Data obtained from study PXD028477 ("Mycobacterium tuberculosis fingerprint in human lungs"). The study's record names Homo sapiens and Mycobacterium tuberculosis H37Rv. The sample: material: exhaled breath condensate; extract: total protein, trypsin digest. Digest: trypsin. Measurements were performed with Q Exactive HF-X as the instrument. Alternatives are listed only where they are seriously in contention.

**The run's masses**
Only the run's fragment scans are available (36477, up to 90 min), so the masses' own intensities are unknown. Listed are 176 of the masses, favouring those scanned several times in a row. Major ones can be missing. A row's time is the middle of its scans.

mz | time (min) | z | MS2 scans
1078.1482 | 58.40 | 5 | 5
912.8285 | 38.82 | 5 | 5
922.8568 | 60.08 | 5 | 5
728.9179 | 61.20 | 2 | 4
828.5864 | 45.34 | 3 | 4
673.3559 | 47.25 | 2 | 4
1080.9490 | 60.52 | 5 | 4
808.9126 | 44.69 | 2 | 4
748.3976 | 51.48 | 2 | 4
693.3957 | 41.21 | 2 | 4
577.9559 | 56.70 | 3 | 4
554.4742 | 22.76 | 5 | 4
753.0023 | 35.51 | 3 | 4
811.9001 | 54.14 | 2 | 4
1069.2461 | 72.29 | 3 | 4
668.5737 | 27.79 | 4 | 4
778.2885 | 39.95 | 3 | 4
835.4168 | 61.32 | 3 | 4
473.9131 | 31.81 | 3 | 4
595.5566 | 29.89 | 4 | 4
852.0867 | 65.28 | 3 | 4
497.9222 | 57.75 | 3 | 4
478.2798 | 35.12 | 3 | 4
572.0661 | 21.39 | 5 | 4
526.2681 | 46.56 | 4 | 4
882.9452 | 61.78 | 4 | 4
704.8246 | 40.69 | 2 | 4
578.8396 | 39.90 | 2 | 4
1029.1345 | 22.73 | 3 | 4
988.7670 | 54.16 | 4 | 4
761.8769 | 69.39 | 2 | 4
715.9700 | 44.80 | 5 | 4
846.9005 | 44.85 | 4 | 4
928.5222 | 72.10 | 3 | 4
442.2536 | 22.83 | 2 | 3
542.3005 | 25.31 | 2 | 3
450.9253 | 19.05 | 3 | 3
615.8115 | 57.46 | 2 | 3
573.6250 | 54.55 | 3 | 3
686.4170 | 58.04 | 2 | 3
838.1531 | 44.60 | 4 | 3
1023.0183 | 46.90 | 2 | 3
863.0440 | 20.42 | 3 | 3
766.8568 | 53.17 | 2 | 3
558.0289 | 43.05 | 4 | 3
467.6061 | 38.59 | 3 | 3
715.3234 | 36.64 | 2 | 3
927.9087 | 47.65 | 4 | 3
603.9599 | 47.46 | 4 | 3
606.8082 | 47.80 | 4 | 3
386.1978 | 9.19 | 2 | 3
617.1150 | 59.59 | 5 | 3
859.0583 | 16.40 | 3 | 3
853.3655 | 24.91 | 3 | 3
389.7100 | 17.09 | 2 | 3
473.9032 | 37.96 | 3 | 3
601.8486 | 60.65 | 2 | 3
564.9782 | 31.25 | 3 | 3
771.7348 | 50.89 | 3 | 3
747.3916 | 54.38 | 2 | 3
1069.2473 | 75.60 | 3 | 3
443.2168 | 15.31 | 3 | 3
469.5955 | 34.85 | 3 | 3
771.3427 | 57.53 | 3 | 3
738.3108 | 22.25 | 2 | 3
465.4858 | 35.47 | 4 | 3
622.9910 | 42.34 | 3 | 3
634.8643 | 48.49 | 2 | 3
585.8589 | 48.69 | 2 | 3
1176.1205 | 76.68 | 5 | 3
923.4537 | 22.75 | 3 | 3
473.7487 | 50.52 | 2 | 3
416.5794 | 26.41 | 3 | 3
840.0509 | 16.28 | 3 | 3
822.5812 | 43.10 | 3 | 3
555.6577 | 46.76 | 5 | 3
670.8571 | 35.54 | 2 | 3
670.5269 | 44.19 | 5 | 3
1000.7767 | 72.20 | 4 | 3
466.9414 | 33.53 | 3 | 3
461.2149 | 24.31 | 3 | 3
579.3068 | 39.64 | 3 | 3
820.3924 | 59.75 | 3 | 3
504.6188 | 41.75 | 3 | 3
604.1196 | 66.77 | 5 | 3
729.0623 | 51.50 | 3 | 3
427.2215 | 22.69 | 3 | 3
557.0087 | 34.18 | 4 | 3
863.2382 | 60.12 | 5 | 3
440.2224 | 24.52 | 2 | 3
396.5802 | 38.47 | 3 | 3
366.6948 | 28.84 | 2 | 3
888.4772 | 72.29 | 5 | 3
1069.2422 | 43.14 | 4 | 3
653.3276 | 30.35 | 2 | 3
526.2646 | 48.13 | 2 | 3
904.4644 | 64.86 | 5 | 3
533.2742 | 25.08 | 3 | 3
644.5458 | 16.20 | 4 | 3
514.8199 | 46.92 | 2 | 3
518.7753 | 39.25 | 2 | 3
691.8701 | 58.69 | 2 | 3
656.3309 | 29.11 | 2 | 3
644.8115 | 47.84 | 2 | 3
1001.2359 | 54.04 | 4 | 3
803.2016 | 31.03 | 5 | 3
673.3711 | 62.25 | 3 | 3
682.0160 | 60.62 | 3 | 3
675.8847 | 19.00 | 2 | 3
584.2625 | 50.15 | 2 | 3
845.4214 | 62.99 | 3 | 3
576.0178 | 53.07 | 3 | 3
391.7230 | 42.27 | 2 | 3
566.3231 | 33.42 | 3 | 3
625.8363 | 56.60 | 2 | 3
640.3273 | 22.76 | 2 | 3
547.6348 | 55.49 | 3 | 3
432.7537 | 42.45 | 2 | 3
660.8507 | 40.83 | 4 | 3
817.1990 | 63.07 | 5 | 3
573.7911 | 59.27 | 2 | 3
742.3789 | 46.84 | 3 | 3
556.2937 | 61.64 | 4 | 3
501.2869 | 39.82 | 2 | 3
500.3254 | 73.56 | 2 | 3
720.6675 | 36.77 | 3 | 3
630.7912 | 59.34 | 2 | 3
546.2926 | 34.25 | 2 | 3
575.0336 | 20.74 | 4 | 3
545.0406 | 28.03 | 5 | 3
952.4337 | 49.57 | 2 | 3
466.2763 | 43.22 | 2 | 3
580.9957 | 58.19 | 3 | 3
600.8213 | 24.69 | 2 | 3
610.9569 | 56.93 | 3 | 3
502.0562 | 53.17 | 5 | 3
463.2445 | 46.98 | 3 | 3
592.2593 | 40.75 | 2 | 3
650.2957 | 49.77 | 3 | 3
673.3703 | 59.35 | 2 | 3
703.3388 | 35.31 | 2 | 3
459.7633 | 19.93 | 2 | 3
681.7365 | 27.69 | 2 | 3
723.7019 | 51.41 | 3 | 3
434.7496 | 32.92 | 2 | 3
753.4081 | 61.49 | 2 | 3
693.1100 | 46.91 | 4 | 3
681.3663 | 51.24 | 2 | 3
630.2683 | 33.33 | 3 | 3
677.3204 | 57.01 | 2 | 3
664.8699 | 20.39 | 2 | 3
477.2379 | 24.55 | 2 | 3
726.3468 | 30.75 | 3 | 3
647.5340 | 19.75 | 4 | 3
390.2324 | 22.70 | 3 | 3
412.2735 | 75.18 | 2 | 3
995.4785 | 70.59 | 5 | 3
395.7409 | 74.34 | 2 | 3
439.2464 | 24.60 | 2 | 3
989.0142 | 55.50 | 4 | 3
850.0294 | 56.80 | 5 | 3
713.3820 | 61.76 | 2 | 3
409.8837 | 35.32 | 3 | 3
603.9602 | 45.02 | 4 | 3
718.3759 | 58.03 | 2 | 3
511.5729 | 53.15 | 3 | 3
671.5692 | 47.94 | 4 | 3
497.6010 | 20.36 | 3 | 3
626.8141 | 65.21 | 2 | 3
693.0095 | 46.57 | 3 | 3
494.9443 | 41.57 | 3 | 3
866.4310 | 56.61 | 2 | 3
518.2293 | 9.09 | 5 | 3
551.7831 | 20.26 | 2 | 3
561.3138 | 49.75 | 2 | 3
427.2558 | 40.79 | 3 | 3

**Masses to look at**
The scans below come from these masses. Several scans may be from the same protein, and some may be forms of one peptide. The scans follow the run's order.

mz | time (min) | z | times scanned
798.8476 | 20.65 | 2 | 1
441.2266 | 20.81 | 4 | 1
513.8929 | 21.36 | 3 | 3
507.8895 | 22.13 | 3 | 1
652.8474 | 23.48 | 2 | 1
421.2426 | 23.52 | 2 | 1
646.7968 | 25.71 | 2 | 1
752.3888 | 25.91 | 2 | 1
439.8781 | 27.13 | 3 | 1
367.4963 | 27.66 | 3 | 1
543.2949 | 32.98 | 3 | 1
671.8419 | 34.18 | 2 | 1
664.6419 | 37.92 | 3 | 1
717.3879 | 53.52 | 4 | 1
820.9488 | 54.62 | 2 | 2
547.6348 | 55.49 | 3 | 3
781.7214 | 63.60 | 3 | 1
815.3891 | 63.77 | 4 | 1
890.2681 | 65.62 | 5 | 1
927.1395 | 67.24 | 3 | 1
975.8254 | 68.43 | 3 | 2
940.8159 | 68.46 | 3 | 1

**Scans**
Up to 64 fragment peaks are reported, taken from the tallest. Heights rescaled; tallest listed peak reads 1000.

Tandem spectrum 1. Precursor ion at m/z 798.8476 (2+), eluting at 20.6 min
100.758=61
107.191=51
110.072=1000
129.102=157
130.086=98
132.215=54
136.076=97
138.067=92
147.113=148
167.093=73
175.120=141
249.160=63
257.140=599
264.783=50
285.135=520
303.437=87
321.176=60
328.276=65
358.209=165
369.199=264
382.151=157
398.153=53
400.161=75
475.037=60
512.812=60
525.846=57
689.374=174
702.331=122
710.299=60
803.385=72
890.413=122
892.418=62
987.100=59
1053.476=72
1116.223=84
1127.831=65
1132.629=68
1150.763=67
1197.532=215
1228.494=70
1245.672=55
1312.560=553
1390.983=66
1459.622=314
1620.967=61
Call: HFDGSYSTFGEH(cam)R
Confidence: fairly confident
What each peak is: y1 +R at 175.120, y2 +H(cam) at 369.199, y5 +FGE at 702.331, y6 +T at 803.385, y7 +S at 890.413, y8 +Y at 1053.476, y10 +GS at 1197.532, y11 +D at 1312.560, y12 +F at 1459.622, b2 +HF at 285.135, b3 +D at 400.161, b11 at 1228.494, b3-H2O at 382.151, a2 at 257.140, imm. H at 110.072, imm. Y at 136.076

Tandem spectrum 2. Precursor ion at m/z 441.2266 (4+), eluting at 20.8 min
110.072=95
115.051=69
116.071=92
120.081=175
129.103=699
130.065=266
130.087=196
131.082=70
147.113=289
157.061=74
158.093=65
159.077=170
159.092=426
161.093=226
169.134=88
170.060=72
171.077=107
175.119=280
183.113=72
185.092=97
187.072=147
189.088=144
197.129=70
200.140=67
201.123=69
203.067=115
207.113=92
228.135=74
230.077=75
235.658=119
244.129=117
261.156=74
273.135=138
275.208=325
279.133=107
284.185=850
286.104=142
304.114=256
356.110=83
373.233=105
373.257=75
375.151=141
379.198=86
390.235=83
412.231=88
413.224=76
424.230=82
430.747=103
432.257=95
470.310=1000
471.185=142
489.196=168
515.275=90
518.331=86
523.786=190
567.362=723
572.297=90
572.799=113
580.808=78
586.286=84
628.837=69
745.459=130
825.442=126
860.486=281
Call: TSDANINWN(deam)NLKDKK
Confidence: confident
What each peak is: y1 +K at 147.113, y2 +K at 275.208, y3 +D at 390.235, y4 +K at 518.331, y6 +NL at 745.459, y6 2+ at 373.233, y7 +N(deam) at 860.486, y7 2+ at 430.747, y8 2+ +W at 523.786, y9 2+ +N at 580.808, b2 +TS at 189.088, b3 +D at 304.114, b4 +A at 375.151, b5 +N at 489.196, y1-H2O at 129.103, y1-NH3 at 130.087, y8-NH3 2+ at 515.275, y9-NH3 2+ at 572.297, y10-NH3 2+ at 628.837, b2-H2O at 171.077, b3-H2O at 286.104, b5-H2O at 471.185, a2 at 161.093, imm. W at 159.092, y9-NH3 2+ 13C at 572.799

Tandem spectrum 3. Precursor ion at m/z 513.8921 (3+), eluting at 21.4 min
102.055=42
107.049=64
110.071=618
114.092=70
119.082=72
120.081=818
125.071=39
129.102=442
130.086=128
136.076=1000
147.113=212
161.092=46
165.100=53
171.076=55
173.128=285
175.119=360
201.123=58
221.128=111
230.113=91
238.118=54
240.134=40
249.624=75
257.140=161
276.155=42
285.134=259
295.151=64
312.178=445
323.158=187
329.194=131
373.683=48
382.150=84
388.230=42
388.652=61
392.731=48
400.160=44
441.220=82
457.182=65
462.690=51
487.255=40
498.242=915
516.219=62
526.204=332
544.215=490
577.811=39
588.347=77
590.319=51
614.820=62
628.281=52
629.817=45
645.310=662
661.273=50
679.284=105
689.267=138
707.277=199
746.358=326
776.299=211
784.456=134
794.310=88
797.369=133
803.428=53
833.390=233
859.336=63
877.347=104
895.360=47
Relative to scan 1, the neutral mass is about 57.03 Da lighter. The peaks in common include scan 1's b2, b3 and y1. Moved by the same mass: that scan's y2 to 312.178, y5 to 645.310, y6 to 746.358, y7 to 833.390.
Call: HFDGSYSTFGEHR
Confidence: confident
What each peak is: y1 +R at 175.119, y2 +H at 312.178, y3 +E at 441.220, y4 +G at 498.242, y4 2+ at 249.624, y5 +F at 645.310, y5 2+ at 323.158, y6 +T at 746.358, y6 2+ at 373.683, y7 +S at 833.390, b2 +HF at 285.134, b3 +D at 400.160, b4 +G at 457.182, b5 +S at 544.215, b6 +Y at 707.277, b7 +S at 794.310, b8 +T at 895.360, y2-NH3 at 295.151, b3-H2O at 382.150, b5-H2O at 526.204, b6-H2O at 689.267, b7-H2O at 776.299, b7-H2O 2+ at 388.652, b8-H2O at 877.347, a2 at 257.140, a5 at 516.219, a6 at 679.284, imm. E at 102.055, imm. H at 110.071, imm. F at 120.081, imm. Y at 136.076

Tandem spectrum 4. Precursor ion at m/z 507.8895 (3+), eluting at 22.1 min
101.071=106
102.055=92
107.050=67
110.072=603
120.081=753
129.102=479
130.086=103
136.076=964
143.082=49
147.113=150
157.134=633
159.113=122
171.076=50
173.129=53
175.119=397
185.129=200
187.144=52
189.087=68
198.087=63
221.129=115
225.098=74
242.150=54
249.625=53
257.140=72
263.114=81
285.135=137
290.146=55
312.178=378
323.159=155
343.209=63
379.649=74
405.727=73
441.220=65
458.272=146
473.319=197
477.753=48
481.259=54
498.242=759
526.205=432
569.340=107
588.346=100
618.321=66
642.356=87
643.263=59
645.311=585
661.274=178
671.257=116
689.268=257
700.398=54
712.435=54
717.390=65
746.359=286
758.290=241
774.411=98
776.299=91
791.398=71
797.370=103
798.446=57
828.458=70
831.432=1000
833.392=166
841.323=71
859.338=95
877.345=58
Relative to scan 3, the neutral mass is about 18.01 Da lighter. Recurring here: scan 3's y2, y3, y4, y4 2+, y5, y5 2+, y6 and y7. Moved by the same mass: that scan's b5 to 526.205, b6 to 689.268, b7 to 776.299, b8 to 877.345.
Call: HFD(-h2o)GSYSTFGEHR
Confidence: tentative
Other candidates: HFDGS(-h2o)YSTFGEHR (doubtful)
Too few site-determining ions to place the modification firmly.
What each peak is for the first candidate: y1 +R at 175.119, y2 +H at 312.178, y3 +E at 441.220, y4 +G at 498.242, y4 2+ at 249.625, y5 +F at 645.311, y5 2+ at 323.159, y6 +T at 746.359, y7 +S at 833.392, b2 +HF at 285.135, b5 +D(-h2o)GS at 526.205, b6 +Y at 689.268, b7 +S at 776.299, b8 +T at 877.345, b6-H2O at 671.257, b7-H2O at 758.290, b7-H2O 2+ at 379.649, b8-H2O at 859.338, a2 at 257.140, a6 at 661.274, ST-H2O internal at 171.076, ST internal at 189.087, imm. E at 102.055, imm. H at 110.072, imm. F at 120.081, imm. Y at 136.076

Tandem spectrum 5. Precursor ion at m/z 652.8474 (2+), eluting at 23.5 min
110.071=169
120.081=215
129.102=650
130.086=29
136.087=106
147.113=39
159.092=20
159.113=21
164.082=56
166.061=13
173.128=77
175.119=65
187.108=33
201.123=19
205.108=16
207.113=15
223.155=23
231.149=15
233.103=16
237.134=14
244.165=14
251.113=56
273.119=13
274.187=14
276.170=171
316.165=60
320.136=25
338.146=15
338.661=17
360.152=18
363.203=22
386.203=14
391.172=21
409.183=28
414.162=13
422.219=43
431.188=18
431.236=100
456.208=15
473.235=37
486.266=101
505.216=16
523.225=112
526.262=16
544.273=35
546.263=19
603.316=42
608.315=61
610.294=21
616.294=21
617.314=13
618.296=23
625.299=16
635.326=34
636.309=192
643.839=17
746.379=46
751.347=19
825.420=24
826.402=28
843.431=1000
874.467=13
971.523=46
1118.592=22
Call: VSFKPSLDQQR
Confidence: fairly confident
What each peak is: y1 +R at 175.119, y3 +QQ at 431.236, y4 +D at 546.263, y6 +SL at 746.379, y7 +P at 843.431, y7 2+ at 422.219, y8 +K at 971.523, y8 2+ at 486.266, y9 +F at 1118.592, y10 2+ +S at 603.316, b2 +VS at 187.108, b8 at 874.467, y7-H2O at 825.420, y7-NH3 at 826.402, b3-H2O at 316.165, a2 at 159.113, SL-CO internal at 173.128, SL internal at 201.123, FK internal at 276.170, SFK internal at 363.203, imm. F at 120.081

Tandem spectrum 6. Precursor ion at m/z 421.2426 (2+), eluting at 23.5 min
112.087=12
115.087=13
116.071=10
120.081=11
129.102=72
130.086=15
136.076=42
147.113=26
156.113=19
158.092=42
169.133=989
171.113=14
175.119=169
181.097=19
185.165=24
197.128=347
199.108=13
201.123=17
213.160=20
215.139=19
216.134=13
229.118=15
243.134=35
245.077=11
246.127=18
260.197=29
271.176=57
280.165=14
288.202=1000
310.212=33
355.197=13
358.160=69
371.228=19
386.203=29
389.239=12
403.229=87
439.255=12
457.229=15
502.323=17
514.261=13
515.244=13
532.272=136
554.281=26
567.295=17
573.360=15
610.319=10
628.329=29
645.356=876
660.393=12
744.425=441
Call: PVLEDLR
Confidence: confident
What each peak is: y1 +R at 175.119, y2 +L at 288.202, y3 +D at 403.229, y4 +E at 532.272, y5 +L at 645.356, y6 +V at 744.425, b2 +PV at 197.128, b3 +L at 310.212, b4 +E at 439.255, b5 +D at 554.281, y1-NH3 at 158.092, y2-NH3 at 271.176, y3-NH3 at 386.203, y4-H2O at 514.261, y4-NH3 at 515.244, y5-NH3 at 628.329, a2 at 169.133, VL-CO internal at 185.165, DL-CO internal at 201.123, VL internal at 213.160, LE-CO internal at 215.139, DL internal at 229.118, LE internal at 243.134, ED internal at 245.077, LED internal at 358.160, VLED internal at 457.229, imm. R-NH3 at 112.087

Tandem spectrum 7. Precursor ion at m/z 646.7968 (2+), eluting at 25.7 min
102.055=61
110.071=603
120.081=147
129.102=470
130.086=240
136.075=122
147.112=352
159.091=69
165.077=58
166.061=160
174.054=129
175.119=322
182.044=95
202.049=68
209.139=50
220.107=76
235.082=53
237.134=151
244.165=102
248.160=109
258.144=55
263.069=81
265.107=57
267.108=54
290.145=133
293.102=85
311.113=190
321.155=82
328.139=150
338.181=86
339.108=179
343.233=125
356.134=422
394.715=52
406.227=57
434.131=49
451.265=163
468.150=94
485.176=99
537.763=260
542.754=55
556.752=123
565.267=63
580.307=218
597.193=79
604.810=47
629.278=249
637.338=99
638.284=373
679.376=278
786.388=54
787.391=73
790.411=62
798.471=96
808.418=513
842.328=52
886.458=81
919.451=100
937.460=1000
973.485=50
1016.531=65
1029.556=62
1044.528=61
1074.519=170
Call: W(diox)HEEVEIYR
Confidence: fairly confident
What each peak is: y1 +R at 175.119, y2 +Y at 338.181, y3 +I at 451.265, y4 +E at 580.307, y5 +V at 679.376, y6 +E at 808.418, y7 +E at 937.460, y8 +H at 1074.519, y8 2+ at 537.763, b2 +W(diox)H at 356.134, b3 +E at 485.176, b6 +EVE at 842.328, y2-NH3 at 321.155, y6-H2O at 790.411, y7-H2O at 919.451, a2 at 328.139, parent-NH3 2+ at 638.284, HE internal at 267.108, imm. E at 102.055, imm. H at 110.071, imm. Y at 136.075, imm. W at 159.091

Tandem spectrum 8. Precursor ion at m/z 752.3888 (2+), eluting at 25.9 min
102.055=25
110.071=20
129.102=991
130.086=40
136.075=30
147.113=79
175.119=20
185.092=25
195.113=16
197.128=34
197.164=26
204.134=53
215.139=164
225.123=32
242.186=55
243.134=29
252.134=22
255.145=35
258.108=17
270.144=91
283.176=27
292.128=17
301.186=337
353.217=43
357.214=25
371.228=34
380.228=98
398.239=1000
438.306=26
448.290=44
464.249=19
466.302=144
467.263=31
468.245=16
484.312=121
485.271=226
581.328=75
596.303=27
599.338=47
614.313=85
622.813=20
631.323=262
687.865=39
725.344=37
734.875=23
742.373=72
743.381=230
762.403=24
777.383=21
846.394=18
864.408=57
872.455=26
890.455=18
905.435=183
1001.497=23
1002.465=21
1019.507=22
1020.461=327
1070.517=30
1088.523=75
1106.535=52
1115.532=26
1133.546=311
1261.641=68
Call: ELKLDYQESPPGK
Confidence: confident
What each peak is: y1 +K at 147.113, y2 +G at 204.134, y3 +P at 301.186, y4 +P at 398.239, y5 +S at 485.271, y6 +E at 614.313, y7 +Q at 742.373, y8 +Y at 905.435, y9 +D at 1020.461, y10 +L at 1133.546, y11 +K at 1261.641, y11 2+ at 631.323, y12 2+ +L at 687.865, b2 +EL at 243.134, b3 +K at 371.228, b4 +L at 484.312, b5 +D at 599.338, b6 +Y at 762.403, b7 +Q at 890.455, b8 +E at 1019.507, b9 +S at 1106.535, y1-H2O at 129.102, y1-NH3 at 130.086, y3-H2O at 283.176, y4-H2O at 380.228, y5-H2O at 467.263, y5-NH3 at 468.245, y6-H2O at 596.303, y7-NH3 at 725.344, y10-H2O at 1115.532, y11-NH3 2+ at 622.813, b2-H2O at 225.123, b3-H2O at 353.217, b4-H2O at 466.302, b5-H2O at 581.328, b7-H2O at 872.455, b8-H2O at 1001.497, b9-H2O at 1088.523, a1 at 102.055, a2 at 215.139, parent-H2O 2+ at 743.381, SP internal at 185.092, PP internal at 195.113, LK internal at 242.186, PPG internal at 252.134, QE internal at 258.108, YQ internal at 292.128, KLD internal at 357.214, imm. Y at 136.075

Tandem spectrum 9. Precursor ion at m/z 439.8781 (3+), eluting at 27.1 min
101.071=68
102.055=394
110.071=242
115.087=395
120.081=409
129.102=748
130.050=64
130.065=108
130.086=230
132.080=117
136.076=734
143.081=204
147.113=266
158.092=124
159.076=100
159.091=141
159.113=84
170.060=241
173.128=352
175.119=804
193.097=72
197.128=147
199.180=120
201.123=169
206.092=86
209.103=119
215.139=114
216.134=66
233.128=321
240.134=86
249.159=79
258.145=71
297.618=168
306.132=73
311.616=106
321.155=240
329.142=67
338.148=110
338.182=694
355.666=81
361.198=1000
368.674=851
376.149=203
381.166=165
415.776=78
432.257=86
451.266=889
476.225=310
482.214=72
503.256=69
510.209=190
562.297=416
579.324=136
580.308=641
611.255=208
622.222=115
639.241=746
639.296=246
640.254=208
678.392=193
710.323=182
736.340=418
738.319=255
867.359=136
Relative to scan 7, this peptide measures about 25.03 Da heavier. Shared peaks include that scan's y1, y2, y3 and y4. Shifted by that mass: that scan's b2 to 381.166, b3 to 510.209, b6 to 867.359.
Call: WH(cam)EEVEIYR
Confidence: tentative
Other candidates: (cam)-WHEEVEIYR (doubtful)
Too few site-determining ions to place the modification firmly.
What each peak is for the first candidate: y1 +R at 175.119, y2 +Y at 338.182, y3 +I at 451.266, y4 +E at 580.308, b2 +WH(cam) at 381.166, b3 +E at 510.209, b5 +EV at 738.319, b6 +E at 867.359, y1-NH3 at 158.092, y2-NH3 at 321.155, y4-H2O at 562.297, a3 at 482.214, a5 at 710.323, imm. E at 102.055, imm. H at 110.071, imm. Y at 136.076, imm. W at 159.091

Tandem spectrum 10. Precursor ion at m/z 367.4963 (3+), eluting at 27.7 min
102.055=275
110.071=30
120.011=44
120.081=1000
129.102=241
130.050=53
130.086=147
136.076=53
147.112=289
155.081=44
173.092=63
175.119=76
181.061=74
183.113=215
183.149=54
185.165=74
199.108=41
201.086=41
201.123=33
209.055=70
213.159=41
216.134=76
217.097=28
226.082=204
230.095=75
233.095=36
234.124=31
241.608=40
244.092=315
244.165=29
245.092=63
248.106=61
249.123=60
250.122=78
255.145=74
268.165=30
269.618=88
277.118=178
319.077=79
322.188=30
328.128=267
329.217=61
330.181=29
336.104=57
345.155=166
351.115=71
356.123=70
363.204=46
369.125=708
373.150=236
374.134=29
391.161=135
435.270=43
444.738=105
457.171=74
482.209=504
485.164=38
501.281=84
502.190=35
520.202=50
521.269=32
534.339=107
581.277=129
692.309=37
Call: ENFEVLC(cys)K
Confidence: fairly confident
What each peak is: y1 +K at 147.112, y2 +C(cys) at 369.125, y3 +L at 482.209, y3 2+ at 241.608, y4 +V at 581.277, b2 +EN at 244.092, b3 +F at 391.161, b4 +E at 520.202, y1-H2O at 129.102, y1-NH3 at 130.086, y2-H2O at 351.115, y3-NH3 2+ at 233.095, y5-H2O at 692.309, b2-H2O at 226.082, b3-H2O at 373.150, b3-NH3 at 374.134, b4-H2O at 502.190, a1 at 102.055, VL-CO internal at 185.165, VL internal at 213.159, FE-CO internal at 249.123, FE internal at 277.118, LC(cys) internal at 336.104, imm. F at 120.081

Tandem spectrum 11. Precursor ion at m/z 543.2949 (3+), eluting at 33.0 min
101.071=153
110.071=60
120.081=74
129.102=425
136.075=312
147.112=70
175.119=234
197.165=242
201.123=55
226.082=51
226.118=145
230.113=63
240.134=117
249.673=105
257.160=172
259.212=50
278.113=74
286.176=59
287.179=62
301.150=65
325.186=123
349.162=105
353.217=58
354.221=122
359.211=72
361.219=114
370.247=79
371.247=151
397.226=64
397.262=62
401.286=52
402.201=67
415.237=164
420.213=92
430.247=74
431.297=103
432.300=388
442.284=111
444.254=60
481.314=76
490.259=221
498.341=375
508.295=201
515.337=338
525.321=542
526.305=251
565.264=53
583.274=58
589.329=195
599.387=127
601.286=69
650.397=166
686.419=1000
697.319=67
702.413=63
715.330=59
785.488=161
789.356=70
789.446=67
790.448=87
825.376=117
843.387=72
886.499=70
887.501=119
Call: K(hex)FYNQVSTPLLR
Confidence: tentative
What each peak is: y1 +R at 175.119, y3 +LL at 401.286, y4 +P at 498.341, y4 2+ at 249.673, y5 +T at 599.387, y6 +S at 686.419, y7 +V at 785.488, b3 +K(hex)FY at 601.286, b3 2+ at 301.150, b4 +N at 715.330, b5 +Q at 843.387, y4-NH3 at 481.314, b2-H2O at 420.213, b3-H2O at 583.274, b4-H2O at 697.319, b4-H2O 2+ at 349.162, b5-H2O at 825.376, imm. Q at 101.071, imm. F at 120.081, imm. Y at 136.075

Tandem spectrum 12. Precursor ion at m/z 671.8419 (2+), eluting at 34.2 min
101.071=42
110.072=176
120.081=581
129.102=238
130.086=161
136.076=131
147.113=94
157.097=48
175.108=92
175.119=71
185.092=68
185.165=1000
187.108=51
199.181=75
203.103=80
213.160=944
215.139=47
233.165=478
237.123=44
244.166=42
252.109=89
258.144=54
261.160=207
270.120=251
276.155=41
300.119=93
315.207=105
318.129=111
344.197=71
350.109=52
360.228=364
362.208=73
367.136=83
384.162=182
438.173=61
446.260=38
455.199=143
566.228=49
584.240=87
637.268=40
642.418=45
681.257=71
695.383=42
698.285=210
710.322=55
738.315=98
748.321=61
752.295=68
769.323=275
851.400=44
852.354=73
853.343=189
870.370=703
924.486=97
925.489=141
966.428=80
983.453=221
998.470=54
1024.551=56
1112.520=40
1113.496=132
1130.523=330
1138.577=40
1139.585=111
Call: VIFITANEANHN
Confidence: confident
What each peak is: y2 +HN at 270.120, y3 +N at 384.162, y4 +A at 455.199, y5 +E at 584.240, y6 +N at 698.285, y7 +A at 769.323, y8 +T at 870.370, y9 +I at 983.453, y10 +F at 1130.523, b2 +VI at 213.160, b3 +F at 360.228, y2-H2O at 252.109, y3-NH3 at 367.136, y4-NH3 at 438.173, y5-H2O at 566.228, y6-NH3 at 681.257, y7-NH3 at 752.295, y8-H2O at 852.354, y8-NH3 at 853.343, y9-NH3 at 966.428, y10-H2O at 1112.520, y10-NH3 at 1113.496, a2 at 185.165, IT internal at 215.139, IF-CO internal at 233.165, IF internal at 261.160, FIT-H2O internal at 344.197, FIT internal at 362.208, imm. H at 110.072, imm. F at 120.081

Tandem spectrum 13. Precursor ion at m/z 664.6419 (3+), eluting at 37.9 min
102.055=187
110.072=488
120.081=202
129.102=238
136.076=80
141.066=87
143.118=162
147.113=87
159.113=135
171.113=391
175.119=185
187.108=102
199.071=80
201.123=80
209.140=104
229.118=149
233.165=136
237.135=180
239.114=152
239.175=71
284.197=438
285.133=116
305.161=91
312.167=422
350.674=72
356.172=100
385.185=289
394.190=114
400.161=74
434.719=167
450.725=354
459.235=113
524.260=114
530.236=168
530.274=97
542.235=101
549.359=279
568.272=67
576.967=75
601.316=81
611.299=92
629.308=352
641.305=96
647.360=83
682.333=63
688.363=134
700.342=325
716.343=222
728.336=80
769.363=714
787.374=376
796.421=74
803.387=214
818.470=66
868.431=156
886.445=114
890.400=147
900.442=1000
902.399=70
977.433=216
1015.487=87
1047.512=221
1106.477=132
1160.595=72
Call: HTFSGVASVESSSGEAFHVG
Confidence: confident
What each peak is: y3 +HVG at 312.167, y4 +F at 459.235, y5 +A at 530.274, y7 +GE at 716.343, y9 +SS at 890.400, y10 +S at 977.433, y11 +E at 1106.477, b2 +HT at 239.114, b5 +FSG at 530.236, b6 +V at 629.308, b7 +A at 700.342, b7 2+ at 350.674, b8 +S at 787.374, b8 2+ at 394.190, b9 +V at 886.445, b10 +E at 1015.487, y6-H2O at 641.305, b6-H2O at 611.299, b7-H2O at 682.333, b8-H2O at 769.363, b8-H2O 2+ at 385.185, b9-H2O at 868.431, b9-H2O 2+ at 434.719, VA-CO internal at 143.118, SV-CO internal at 159.113, VA internal at 171.113, SV internal at 187.108, VE-CO internal at 201.123, HV-CO internal at 209.140, VE internal at 229.118, HV internal at 237.135, FH internal at 285.133, AFH internal at 356.172, imm. E at 102.055, imm. H at 110.072, imm. F at 120.081

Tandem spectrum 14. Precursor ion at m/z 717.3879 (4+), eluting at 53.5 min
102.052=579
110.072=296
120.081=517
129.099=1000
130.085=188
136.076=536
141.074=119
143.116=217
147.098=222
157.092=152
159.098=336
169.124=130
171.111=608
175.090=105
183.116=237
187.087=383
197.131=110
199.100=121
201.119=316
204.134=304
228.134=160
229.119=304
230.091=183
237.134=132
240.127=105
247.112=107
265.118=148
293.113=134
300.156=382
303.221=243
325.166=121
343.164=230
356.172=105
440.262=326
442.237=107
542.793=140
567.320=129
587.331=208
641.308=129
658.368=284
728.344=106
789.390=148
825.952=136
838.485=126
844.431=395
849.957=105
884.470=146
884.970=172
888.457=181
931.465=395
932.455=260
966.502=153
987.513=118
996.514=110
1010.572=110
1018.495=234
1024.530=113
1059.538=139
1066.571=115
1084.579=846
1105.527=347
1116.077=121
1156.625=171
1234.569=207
Call: LDGGLVYEAGLKPNNLKPVVAEFHGTK
Confidence: fairly confident
What each peak is: y4 at 442.237, y7 +AEF at 789.390, y8 +V at 888.457, y10 +PV at 1084.579, y10 2+ at 542.793, y15 2+ at 825.952, y19 2+ at 1010.572, y21 2+ +YE at 1156.625, b2 +LD at 229.119, b4 +GG at 343.164, y1-NH3 at 130.085, y10-H2O at 1066.571, GGL internal at 228.134, VAE internal at 300.156, imm. H at 110.072, imm. F at 120.081, imm. Y at 136.076

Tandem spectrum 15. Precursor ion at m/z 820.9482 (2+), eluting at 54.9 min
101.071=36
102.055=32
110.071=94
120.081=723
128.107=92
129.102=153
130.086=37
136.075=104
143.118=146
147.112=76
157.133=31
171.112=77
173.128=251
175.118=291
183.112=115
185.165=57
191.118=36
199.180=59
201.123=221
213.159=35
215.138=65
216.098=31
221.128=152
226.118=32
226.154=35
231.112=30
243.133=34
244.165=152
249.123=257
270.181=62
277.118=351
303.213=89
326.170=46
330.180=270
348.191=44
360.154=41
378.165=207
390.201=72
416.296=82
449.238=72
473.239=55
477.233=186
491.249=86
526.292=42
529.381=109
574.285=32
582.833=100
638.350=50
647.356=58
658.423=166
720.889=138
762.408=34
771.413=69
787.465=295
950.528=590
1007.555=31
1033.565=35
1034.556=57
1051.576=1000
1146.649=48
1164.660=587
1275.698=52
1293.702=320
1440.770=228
Call: VTFELTYEELLKR
Confidence: confident
What each peak is: y1 +R at 175.118, y2 +K at 303.213, y3 +L at 416.296, y4 +L at 529.381, y5 +E at 658.423, y6 +E at 787.465, y7 +Y at 950.528, y8 +T at 1051.576, y8 2+ at 526.292, y9 +L at 1164.660, y9 2+ at 582.833, y10 +E at 1293.702, y10 2+ at 647.356, y11 +F at 1440.770, y11 2+ at 720.889, y12 2+ +T at 771.413, b2 +VT at 201.123, b3 +F at 348.191, b4 +E at 477.233, y8-H2O at 1033.565, y8-NH3 at 1034.556, y9-H2O at 1146.649, y10-H2O at 1275.698, y10-H2O 2+ at 638.350, y12-H2O 2+ at 762.408, b2-H2O at 183.112, b3-H2O at 330.180, a2 at 173.128, a4 at 449.238, LT internal at 215.138, TF-CO internal at 221.128, TF-H2O internal at 231.112, EL internal at 243.133, TF internal at 249.123, FE internal at 277.118, TFE-H2O internal at 360.154, TFE internal at 378.165, FEL internal at 390.201, TFEL internal at 491.249, imm. E at 102.055, imm. F at 120.081, imm. Y at 136.075

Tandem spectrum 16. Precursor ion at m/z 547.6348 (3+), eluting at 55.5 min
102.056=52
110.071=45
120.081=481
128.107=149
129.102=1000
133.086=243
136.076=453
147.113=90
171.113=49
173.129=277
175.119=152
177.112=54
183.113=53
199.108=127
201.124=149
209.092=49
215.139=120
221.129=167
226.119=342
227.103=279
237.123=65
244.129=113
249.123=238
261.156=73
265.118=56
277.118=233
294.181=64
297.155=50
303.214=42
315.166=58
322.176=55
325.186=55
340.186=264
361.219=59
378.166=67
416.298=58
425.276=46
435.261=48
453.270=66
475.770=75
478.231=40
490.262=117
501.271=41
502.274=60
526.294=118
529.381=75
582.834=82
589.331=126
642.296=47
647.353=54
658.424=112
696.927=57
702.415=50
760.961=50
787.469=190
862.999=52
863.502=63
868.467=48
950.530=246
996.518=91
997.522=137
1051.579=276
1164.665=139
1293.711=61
The same neutral mass as scan 15, at another charge. The peaks in common include that scan's y6, y7, y8, y8 2+, y9, y9 2+, y10 and y10 2+.
Call: VTFELTYEELLKR
Confidence: confident
What each peak is: y1 +R at 175.119, y2 +K at 303.214, y3 +L at 416.298, y4 +L at 529.381, y5 +E at 658.424, y6 +E at 787.469, y7 +Y at 950.530, y7 2+ at 475.770, y8 +T at 1051.579, y8 2+ at 526.294, y9 +L at 1164.665, y9 2+ at 582.834, y10 +E at 1293.711, y10 2+ at 647.353, b2 +VT at 201.124, b2-H2O at 183.113, a2 at 173.129, TFE internal at 378.166, imm. E at 102.056, imm. F at 120.081, imm. Y at 136.076

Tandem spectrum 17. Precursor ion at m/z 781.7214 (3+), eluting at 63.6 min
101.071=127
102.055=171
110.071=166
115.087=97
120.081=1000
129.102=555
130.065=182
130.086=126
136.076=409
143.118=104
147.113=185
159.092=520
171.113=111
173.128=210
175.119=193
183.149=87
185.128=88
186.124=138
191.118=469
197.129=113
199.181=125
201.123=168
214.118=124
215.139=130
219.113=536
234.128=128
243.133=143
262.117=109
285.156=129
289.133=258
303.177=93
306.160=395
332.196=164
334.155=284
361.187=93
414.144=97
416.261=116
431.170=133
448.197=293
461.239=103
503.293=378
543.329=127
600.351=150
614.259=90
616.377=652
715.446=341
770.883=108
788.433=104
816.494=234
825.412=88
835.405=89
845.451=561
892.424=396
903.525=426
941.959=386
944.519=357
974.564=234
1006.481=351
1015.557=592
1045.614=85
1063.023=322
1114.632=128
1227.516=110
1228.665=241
Call: AFLEVNEEGSEAAASTVISIAGR, carrying a sodium ion in place of a proton (+21.982 Da) at an undetermined site
Confidence: fairly confident
What each peak is: y1 +R at 175.119, y3 +AG at 303.177, y4 +I at 416.261, y5 +S at 503.293, y6 +I at 616.377, y7 +V at 715.446, y8 +T at 816.494, y9 +S at 903.525, y10 +A at 974.564, y16 2+ at 770.883, y17 2+ +E at 835.405, y18 2+ +N at 892.424, y19 2+ +V at 941.959, y20 2+ +E at 1006.481, y21 2+ +L at 1063.023, b2 +AF at 219.113, b3 +L at 332.196, b4 +E at 461.239, b11 at 1227.516, a2 at 191.118, TV-CO internal at 173.128, IA internal at 185.128, VN-CO internal at 186.124, TV internal at 201.123, VN internal at 214.118, LE-CO internal at 215.139, LE internal at 243.133, imm. E at 102.055, imm. F at 120.081

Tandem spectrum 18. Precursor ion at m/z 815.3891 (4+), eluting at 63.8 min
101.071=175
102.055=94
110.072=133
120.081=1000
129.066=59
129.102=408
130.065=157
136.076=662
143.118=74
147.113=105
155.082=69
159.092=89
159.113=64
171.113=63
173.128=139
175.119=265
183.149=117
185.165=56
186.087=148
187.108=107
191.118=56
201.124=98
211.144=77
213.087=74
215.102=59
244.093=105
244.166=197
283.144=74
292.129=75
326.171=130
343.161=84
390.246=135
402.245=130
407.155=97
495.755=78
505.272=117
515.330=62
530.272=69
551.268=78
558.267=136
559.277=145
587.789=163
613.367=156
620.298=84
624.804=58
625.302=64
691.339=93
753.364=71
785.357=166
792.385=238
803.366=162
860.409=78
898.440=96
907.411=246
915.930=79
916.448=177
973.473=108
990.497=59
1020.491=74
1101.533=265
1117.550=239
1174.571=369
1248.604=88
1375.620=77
Call: FSSHVSGTLGQFYQDVLW(diox)GPLDTADDSKR
Confidence: fairly confident
What each peak is: y1 +R at 175.119, y3 +SK at 390.246, y4 +D at 505.272, y5 +D at 620.298, y6 +A at 691.339, y7 +T at 792.385, y8 +D at 907.411, y9 +L at 1020.491, y10 +P at 1117.550, y10 2+ at 559.277, y11 +G at 1174.571, y11 2+ at 587.789, y13 2+ +LW(diox) at 753.364, y15 2+ +DV at 860.409, b5 at 558.267, b8 +SGT at 803.366, b9 +L at 916.448, b10 +G at 973.473, b11 +Q at 1101.533, b11 2+ at 551.268, b12 +F at 1248.604, b12 2+ at 624.804, y12-NH3 at 1375.620, y16-NH3 2+ at 915.930, b8-H2O at 785.357, b9-H2O at 898.440, a5 at 530.272, LG-CO internal at 143.118, GP internal at 155.082, VS-CO internal at 159.113, LG internal at 171.113, PL-CO internal at 183.149, GQ internal at 186.087, VS internal at 187.108, PL internal at 211.144, DV internal at 215.102, QD internal at 244.093, YQ internal at 292.129, PLD internal at 326.171, QDV internal at 343.161, YQD internal at 407.155, imm. Q at 101.071, imm. H at 110.072, imm. F at 120.081, imm. Y at 136.076, imm. W at 159.092, b12 2+ 13C at 625.302

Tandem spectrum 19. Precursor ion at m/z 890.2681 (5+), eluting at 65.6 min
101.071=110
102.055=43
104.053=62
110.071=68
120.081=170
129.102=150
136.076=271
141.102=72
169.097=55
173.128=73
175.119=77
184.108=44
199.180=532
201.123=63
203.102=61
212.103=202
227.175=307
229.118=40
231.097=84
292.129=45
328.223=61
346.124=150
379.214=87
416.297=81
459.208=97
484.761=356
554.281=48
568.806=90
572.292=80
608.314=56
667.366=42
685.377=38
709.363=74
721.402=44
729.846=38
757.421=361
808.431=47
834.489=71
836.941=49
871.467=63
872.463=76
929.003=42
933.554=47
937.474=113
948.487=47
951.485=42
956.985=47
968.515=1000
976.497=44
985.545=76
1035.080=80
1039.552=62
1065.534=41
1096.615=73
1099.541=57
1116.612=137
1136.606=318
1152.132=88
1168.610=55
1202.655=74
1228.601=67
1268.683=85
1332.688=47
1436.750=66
Call: LLTEDIYQPRAPSAEVEMTAYVILAHVTAQPAPNPEDLKR
Confidence: confident
What each peak is: y1 +R at 175.119, y3 +LK at 416.297, y6 +PED at 757.421, y6 2+ at 379.214, y7 +N at 871.467, y8 +P at 968.515, y8 2+ at 484.761, y9 +A at 1039.552, y10 +P at 1136.606, y10 2+ at 568.806, y13 +TAQ at 1436.750, y15 2+ +HV at 836.941, y16 2+ +A at 872.463, y17 2+ +L at 929.003, y18 2+ +I at 985.545, y19 2+ +V at 1035.080, y20 2+ +Y at 1116.612, y21 2+ +A at 1152.132, y22 2+ +T at 1202.655, y24 2+ +EM at 1332.688, b2 +LL at 227.175, b3 +T at 328.223, b5 +ED at 572.292, b6 +I at 685.377, b8 +YQ at 976.497, b17 2+ at 956.985, y8-NH3 at 951.485, b5-H2O at 554.281, b6-H2O at 667.366, b20-H2O 2+ at 1099.541, a2 at 199.180, AP-CO internal at 141.102, AP internal at 169.097, VT-CO internal at 173.128, PN-CO internal at 184.108, VT internal at 201.123, TE-CO internal at 203.102, PN internal at 212.103, DI internal at 229.118, TE internal at 231.097, YQ internal at 292.129, TED internal at 346.124, LTED internal at 459.208, imm. Q at 101.071, imm. E at 102.055, imm. M at 104.053, imm. H at 110.071, imm. Y at 136.076

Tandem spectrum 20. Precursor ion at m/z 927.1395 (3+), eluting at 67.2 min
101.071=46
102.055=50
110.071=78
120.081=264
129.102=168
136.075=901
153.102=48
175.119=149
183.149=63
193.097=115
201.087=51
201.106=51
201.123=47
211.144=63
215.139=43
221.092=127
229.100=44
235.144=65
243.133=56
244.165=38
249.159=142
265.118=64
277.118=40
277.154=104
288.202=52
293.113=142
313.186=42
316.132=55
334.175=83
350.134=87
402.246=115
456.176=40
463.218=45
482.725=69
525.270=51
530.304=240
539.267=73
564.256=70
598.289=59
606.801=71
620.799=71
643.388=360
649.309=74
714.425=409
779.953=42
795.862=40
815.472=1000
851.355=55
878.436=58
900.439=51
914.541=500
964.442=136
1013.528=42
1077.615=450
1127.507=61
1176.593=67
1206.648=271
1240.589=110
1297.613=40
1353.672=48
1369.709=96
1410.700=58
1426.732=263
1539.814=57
Call: IPSKM(ox)DFELYLGYEYVTALQNLR
Confidence: confident
What each peak is: y1 +R at 175.119, y2 +L at 288.202, y3 +N at 402.246, y4 +Q at 530.304, y5 +L at 643.388, y6 +A at 714.425, y7 +T at 815.472, y8 +V at 914.541, y10 +EY at 1206.648, y11 +Y at 1369.709, y12 +G at 1426.732, y13 +L at 1539.814, b2 +IP at 211.144, b8 at 964.442, b8 2+ at 482.725, b9 2+ +L at 539.267, b10 +Y at 1240.589, b10 2+ at 620.799, b11 +L at 1353.672, b12 +G at 1410.700, b8-CH4SO at 900.439, b9-CH4SO at 1013.528, b10-CH4SO at 1176.593, a2 at 183.149, GY-CO internal at 193.097, VT internal at 201.123, EL-CO internal at 215.139, GY internal at 221.092, EL internal at 243.133, LY-CO internal at 249.159, YE-CO internal at 265.118, FE internal at 277.118, LY internal at 277.154, YE internal at 293.113, PSK internal at 313.186, YLG internal at 334.175, GYE internal at 350.134, YEY internal at 456.176, LGYE internal at 463.218, imm. Q at 101.071, imm. E at 102.055, imm. F at 120.081, imm. Y at 136.075

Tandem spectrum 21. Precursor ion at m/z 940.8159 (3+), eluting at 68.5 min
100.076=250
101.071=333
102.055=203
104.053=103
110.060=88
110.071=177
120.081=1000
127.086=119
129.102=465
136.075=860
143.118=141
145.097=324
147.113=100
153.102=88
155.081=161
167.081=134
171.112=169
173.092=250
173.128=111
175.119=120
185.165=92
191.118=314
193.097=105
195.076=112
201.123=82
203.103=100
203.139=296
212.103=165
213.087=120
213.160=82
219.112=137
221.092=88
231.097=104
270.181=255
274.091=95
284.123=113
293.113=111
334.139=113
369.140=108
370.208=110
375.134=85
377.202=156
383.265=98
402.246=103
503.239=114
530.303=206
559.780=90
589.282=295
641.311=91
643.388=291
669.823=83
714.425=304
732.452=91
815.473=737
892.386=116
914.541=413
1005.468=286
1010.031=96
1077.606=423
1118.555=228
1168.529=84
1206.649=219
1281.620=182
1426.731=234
Call: IPSK(cam)MDFELYLGYEYVTALQNLR
Confidence: tentative
Other candidates: (cam)-IPSKMDFELYLGYEYVTALQNLR (doubtful); IPSKMDFE(cam)LYLGYEYVTALQNLR (doubtful); IPSKMD(cam)FELYLGYEYVTALQNLR (doubtful)
Too few site-determining ions to place the modification firmly.
What each peak is for the first candidate: y1 +R at 175.119, y3 +NL at 402.246, y4 +Q at 530.303, y5 +L at 643.388, y6 +A at 714.425, y7 +T at 815.473, y8 +V at 914.541, y9 +Y at 1077.606, y10 +E at 1206.649, y12 +GY at 1426.731, b8 at 1005.468, b8 2+ at 503.239, b9 +L at 1118.555, b9 2+ at 559.780, b10 +Y at 1281.620, b10 2+ at 641.311, a3 at 270.181, LG-CO internal at 143.118, TA-CO internal at 145.097, TA-H2O internal at 155.081, LG internal at 171.112, TA internal at 173.092, VT-CO internal at 173.128, GY-CO internal at 193.097, VT internal at 201.123, GY internal at 221.092, YE internal at 293.113, PSK(cam) internal at 370.208, imm. Q at 101.071, imm. E at 102.055, imm. M at 104.053, imm. F at 120.081, imm. Y at 136.075

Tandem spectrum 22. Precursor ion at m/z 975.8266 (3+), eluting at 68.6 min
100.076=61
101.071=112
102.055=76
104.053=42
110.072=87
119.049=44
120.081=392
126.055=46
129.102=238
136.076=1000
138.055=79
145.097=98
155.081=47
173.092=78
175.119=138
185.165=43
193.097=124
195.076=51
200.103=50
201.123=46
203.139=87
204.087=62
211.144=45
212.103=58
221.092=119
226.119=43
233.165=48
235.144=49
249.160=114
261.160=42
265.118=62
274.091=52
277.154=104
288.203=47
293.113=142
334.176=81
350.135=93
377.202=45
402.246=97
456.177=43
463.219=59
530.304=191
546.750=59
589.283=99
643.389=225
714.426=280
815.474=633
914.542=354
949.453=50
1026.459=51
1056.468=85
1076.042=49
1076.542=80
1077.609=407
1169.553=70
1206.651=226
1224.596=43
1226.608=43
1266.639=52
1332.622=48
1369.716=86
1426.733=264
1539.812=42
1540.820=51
Relative to scan 20, the neutral mass is about 146.06 Da heavier. Shared peaks include that scan's y5, y6, y7, y8, y10, y11, y12 and y13.
Call: IPSK(hex)MDFELYLGYEYVTALQNLR
Confidence: fairly confident
What each peak is: y1 +R at 175.119, y2 +L at 288.203, y3 +N at 402.246, y4 +Q at 530.304, y5 +L at 643.389, y6 +A at 714.426, y7 +T at 815.474, y8 +V at 914.542, y9 +Y at 1077.609, y10 +E at 1206.651, y11 +Y at 1369.716, y12 +G at 1426.733, y13 +L at 1539.812, b2 +IP at 211.144, b8-H2O 2+ at 546.750, TA-CO internal at 145.097, TA-H2O internal at 155.081, TA internal at 173.092, GY-CO internal at 193.097, VT internal at 201.123, GY internal at 221.092, LY-CO internal at 249.160, YE-CO internal at 265.118, LY internal at 277.154, YE internal at 293.113, YLG internal at 334.176, GYE internal at 350.135, YEY internal at 456.177, LGYE internal at 463.219, imm. Q at 101.071, imm. E at 102.055, imm. M at 104.053, imm. F at 120.081, imm. Y at 136.076, y13 13C at 1540.820

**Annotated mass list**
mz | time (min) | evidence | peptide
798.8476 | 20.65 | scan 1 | HFDGSYSTFGEH(cam)R
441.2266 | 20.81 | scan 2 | TSDANINWN(deam)NLKDKK
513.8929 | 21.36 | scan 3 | HFDGSYSTFGEHR
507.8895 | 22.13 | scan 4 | HFD(-h2o)GSYSTFGEHR (site uncertain)
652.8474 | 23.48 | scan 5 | VSFKPSLDQQR
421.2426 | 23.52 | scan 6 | PVLEDLR
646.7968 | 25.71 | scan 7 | W(diox)HEEVEIYR
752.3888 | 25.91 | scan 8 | ELKLDYQESPPGK
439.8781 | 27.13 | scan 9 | WH(cam)EEVEIYR (uncertain)
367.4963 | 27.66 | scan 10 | ENFEVLC(cys)K
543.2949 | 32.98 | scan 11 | K(hex)FYNQVSTPLLR (uncertain)
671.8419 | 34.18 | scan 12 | VIFITANEANHN
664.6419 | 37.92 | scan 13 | HTFSGVASVESSSGEAFHVG
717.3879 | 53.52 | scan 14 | LDGGLVYEAGLKPNNLKPVVAEFHGTK
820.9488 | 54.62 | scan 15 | VTFELTYEELLKR
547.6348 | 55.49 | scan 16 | VTFELTYEELLKR
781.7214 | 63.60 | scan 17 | AFLEVNEEGSEAAASTVISIAGR, carrying a sodium ion in place of a proton (+21.982 Da) at an undetermined site
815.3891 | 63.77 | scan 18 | FSSHVSGTLGQFYQDVLW(diox)GPLDTADDSKR
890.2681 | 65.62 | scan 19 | LLTEDIYQPRAPSAEVEMTAYVILAHVTAQPAPNPEDLKR
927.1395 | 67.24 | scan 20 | IPSKM(ox)DFELYLGYEYVTALQNLR
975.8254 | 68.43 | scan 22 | IPSK(hex)MDFELYLGYEYVTALQNLR
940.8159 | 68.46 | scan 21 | IPSK(cam)MDFELYLGYEYVTALQNLR (site uncertain)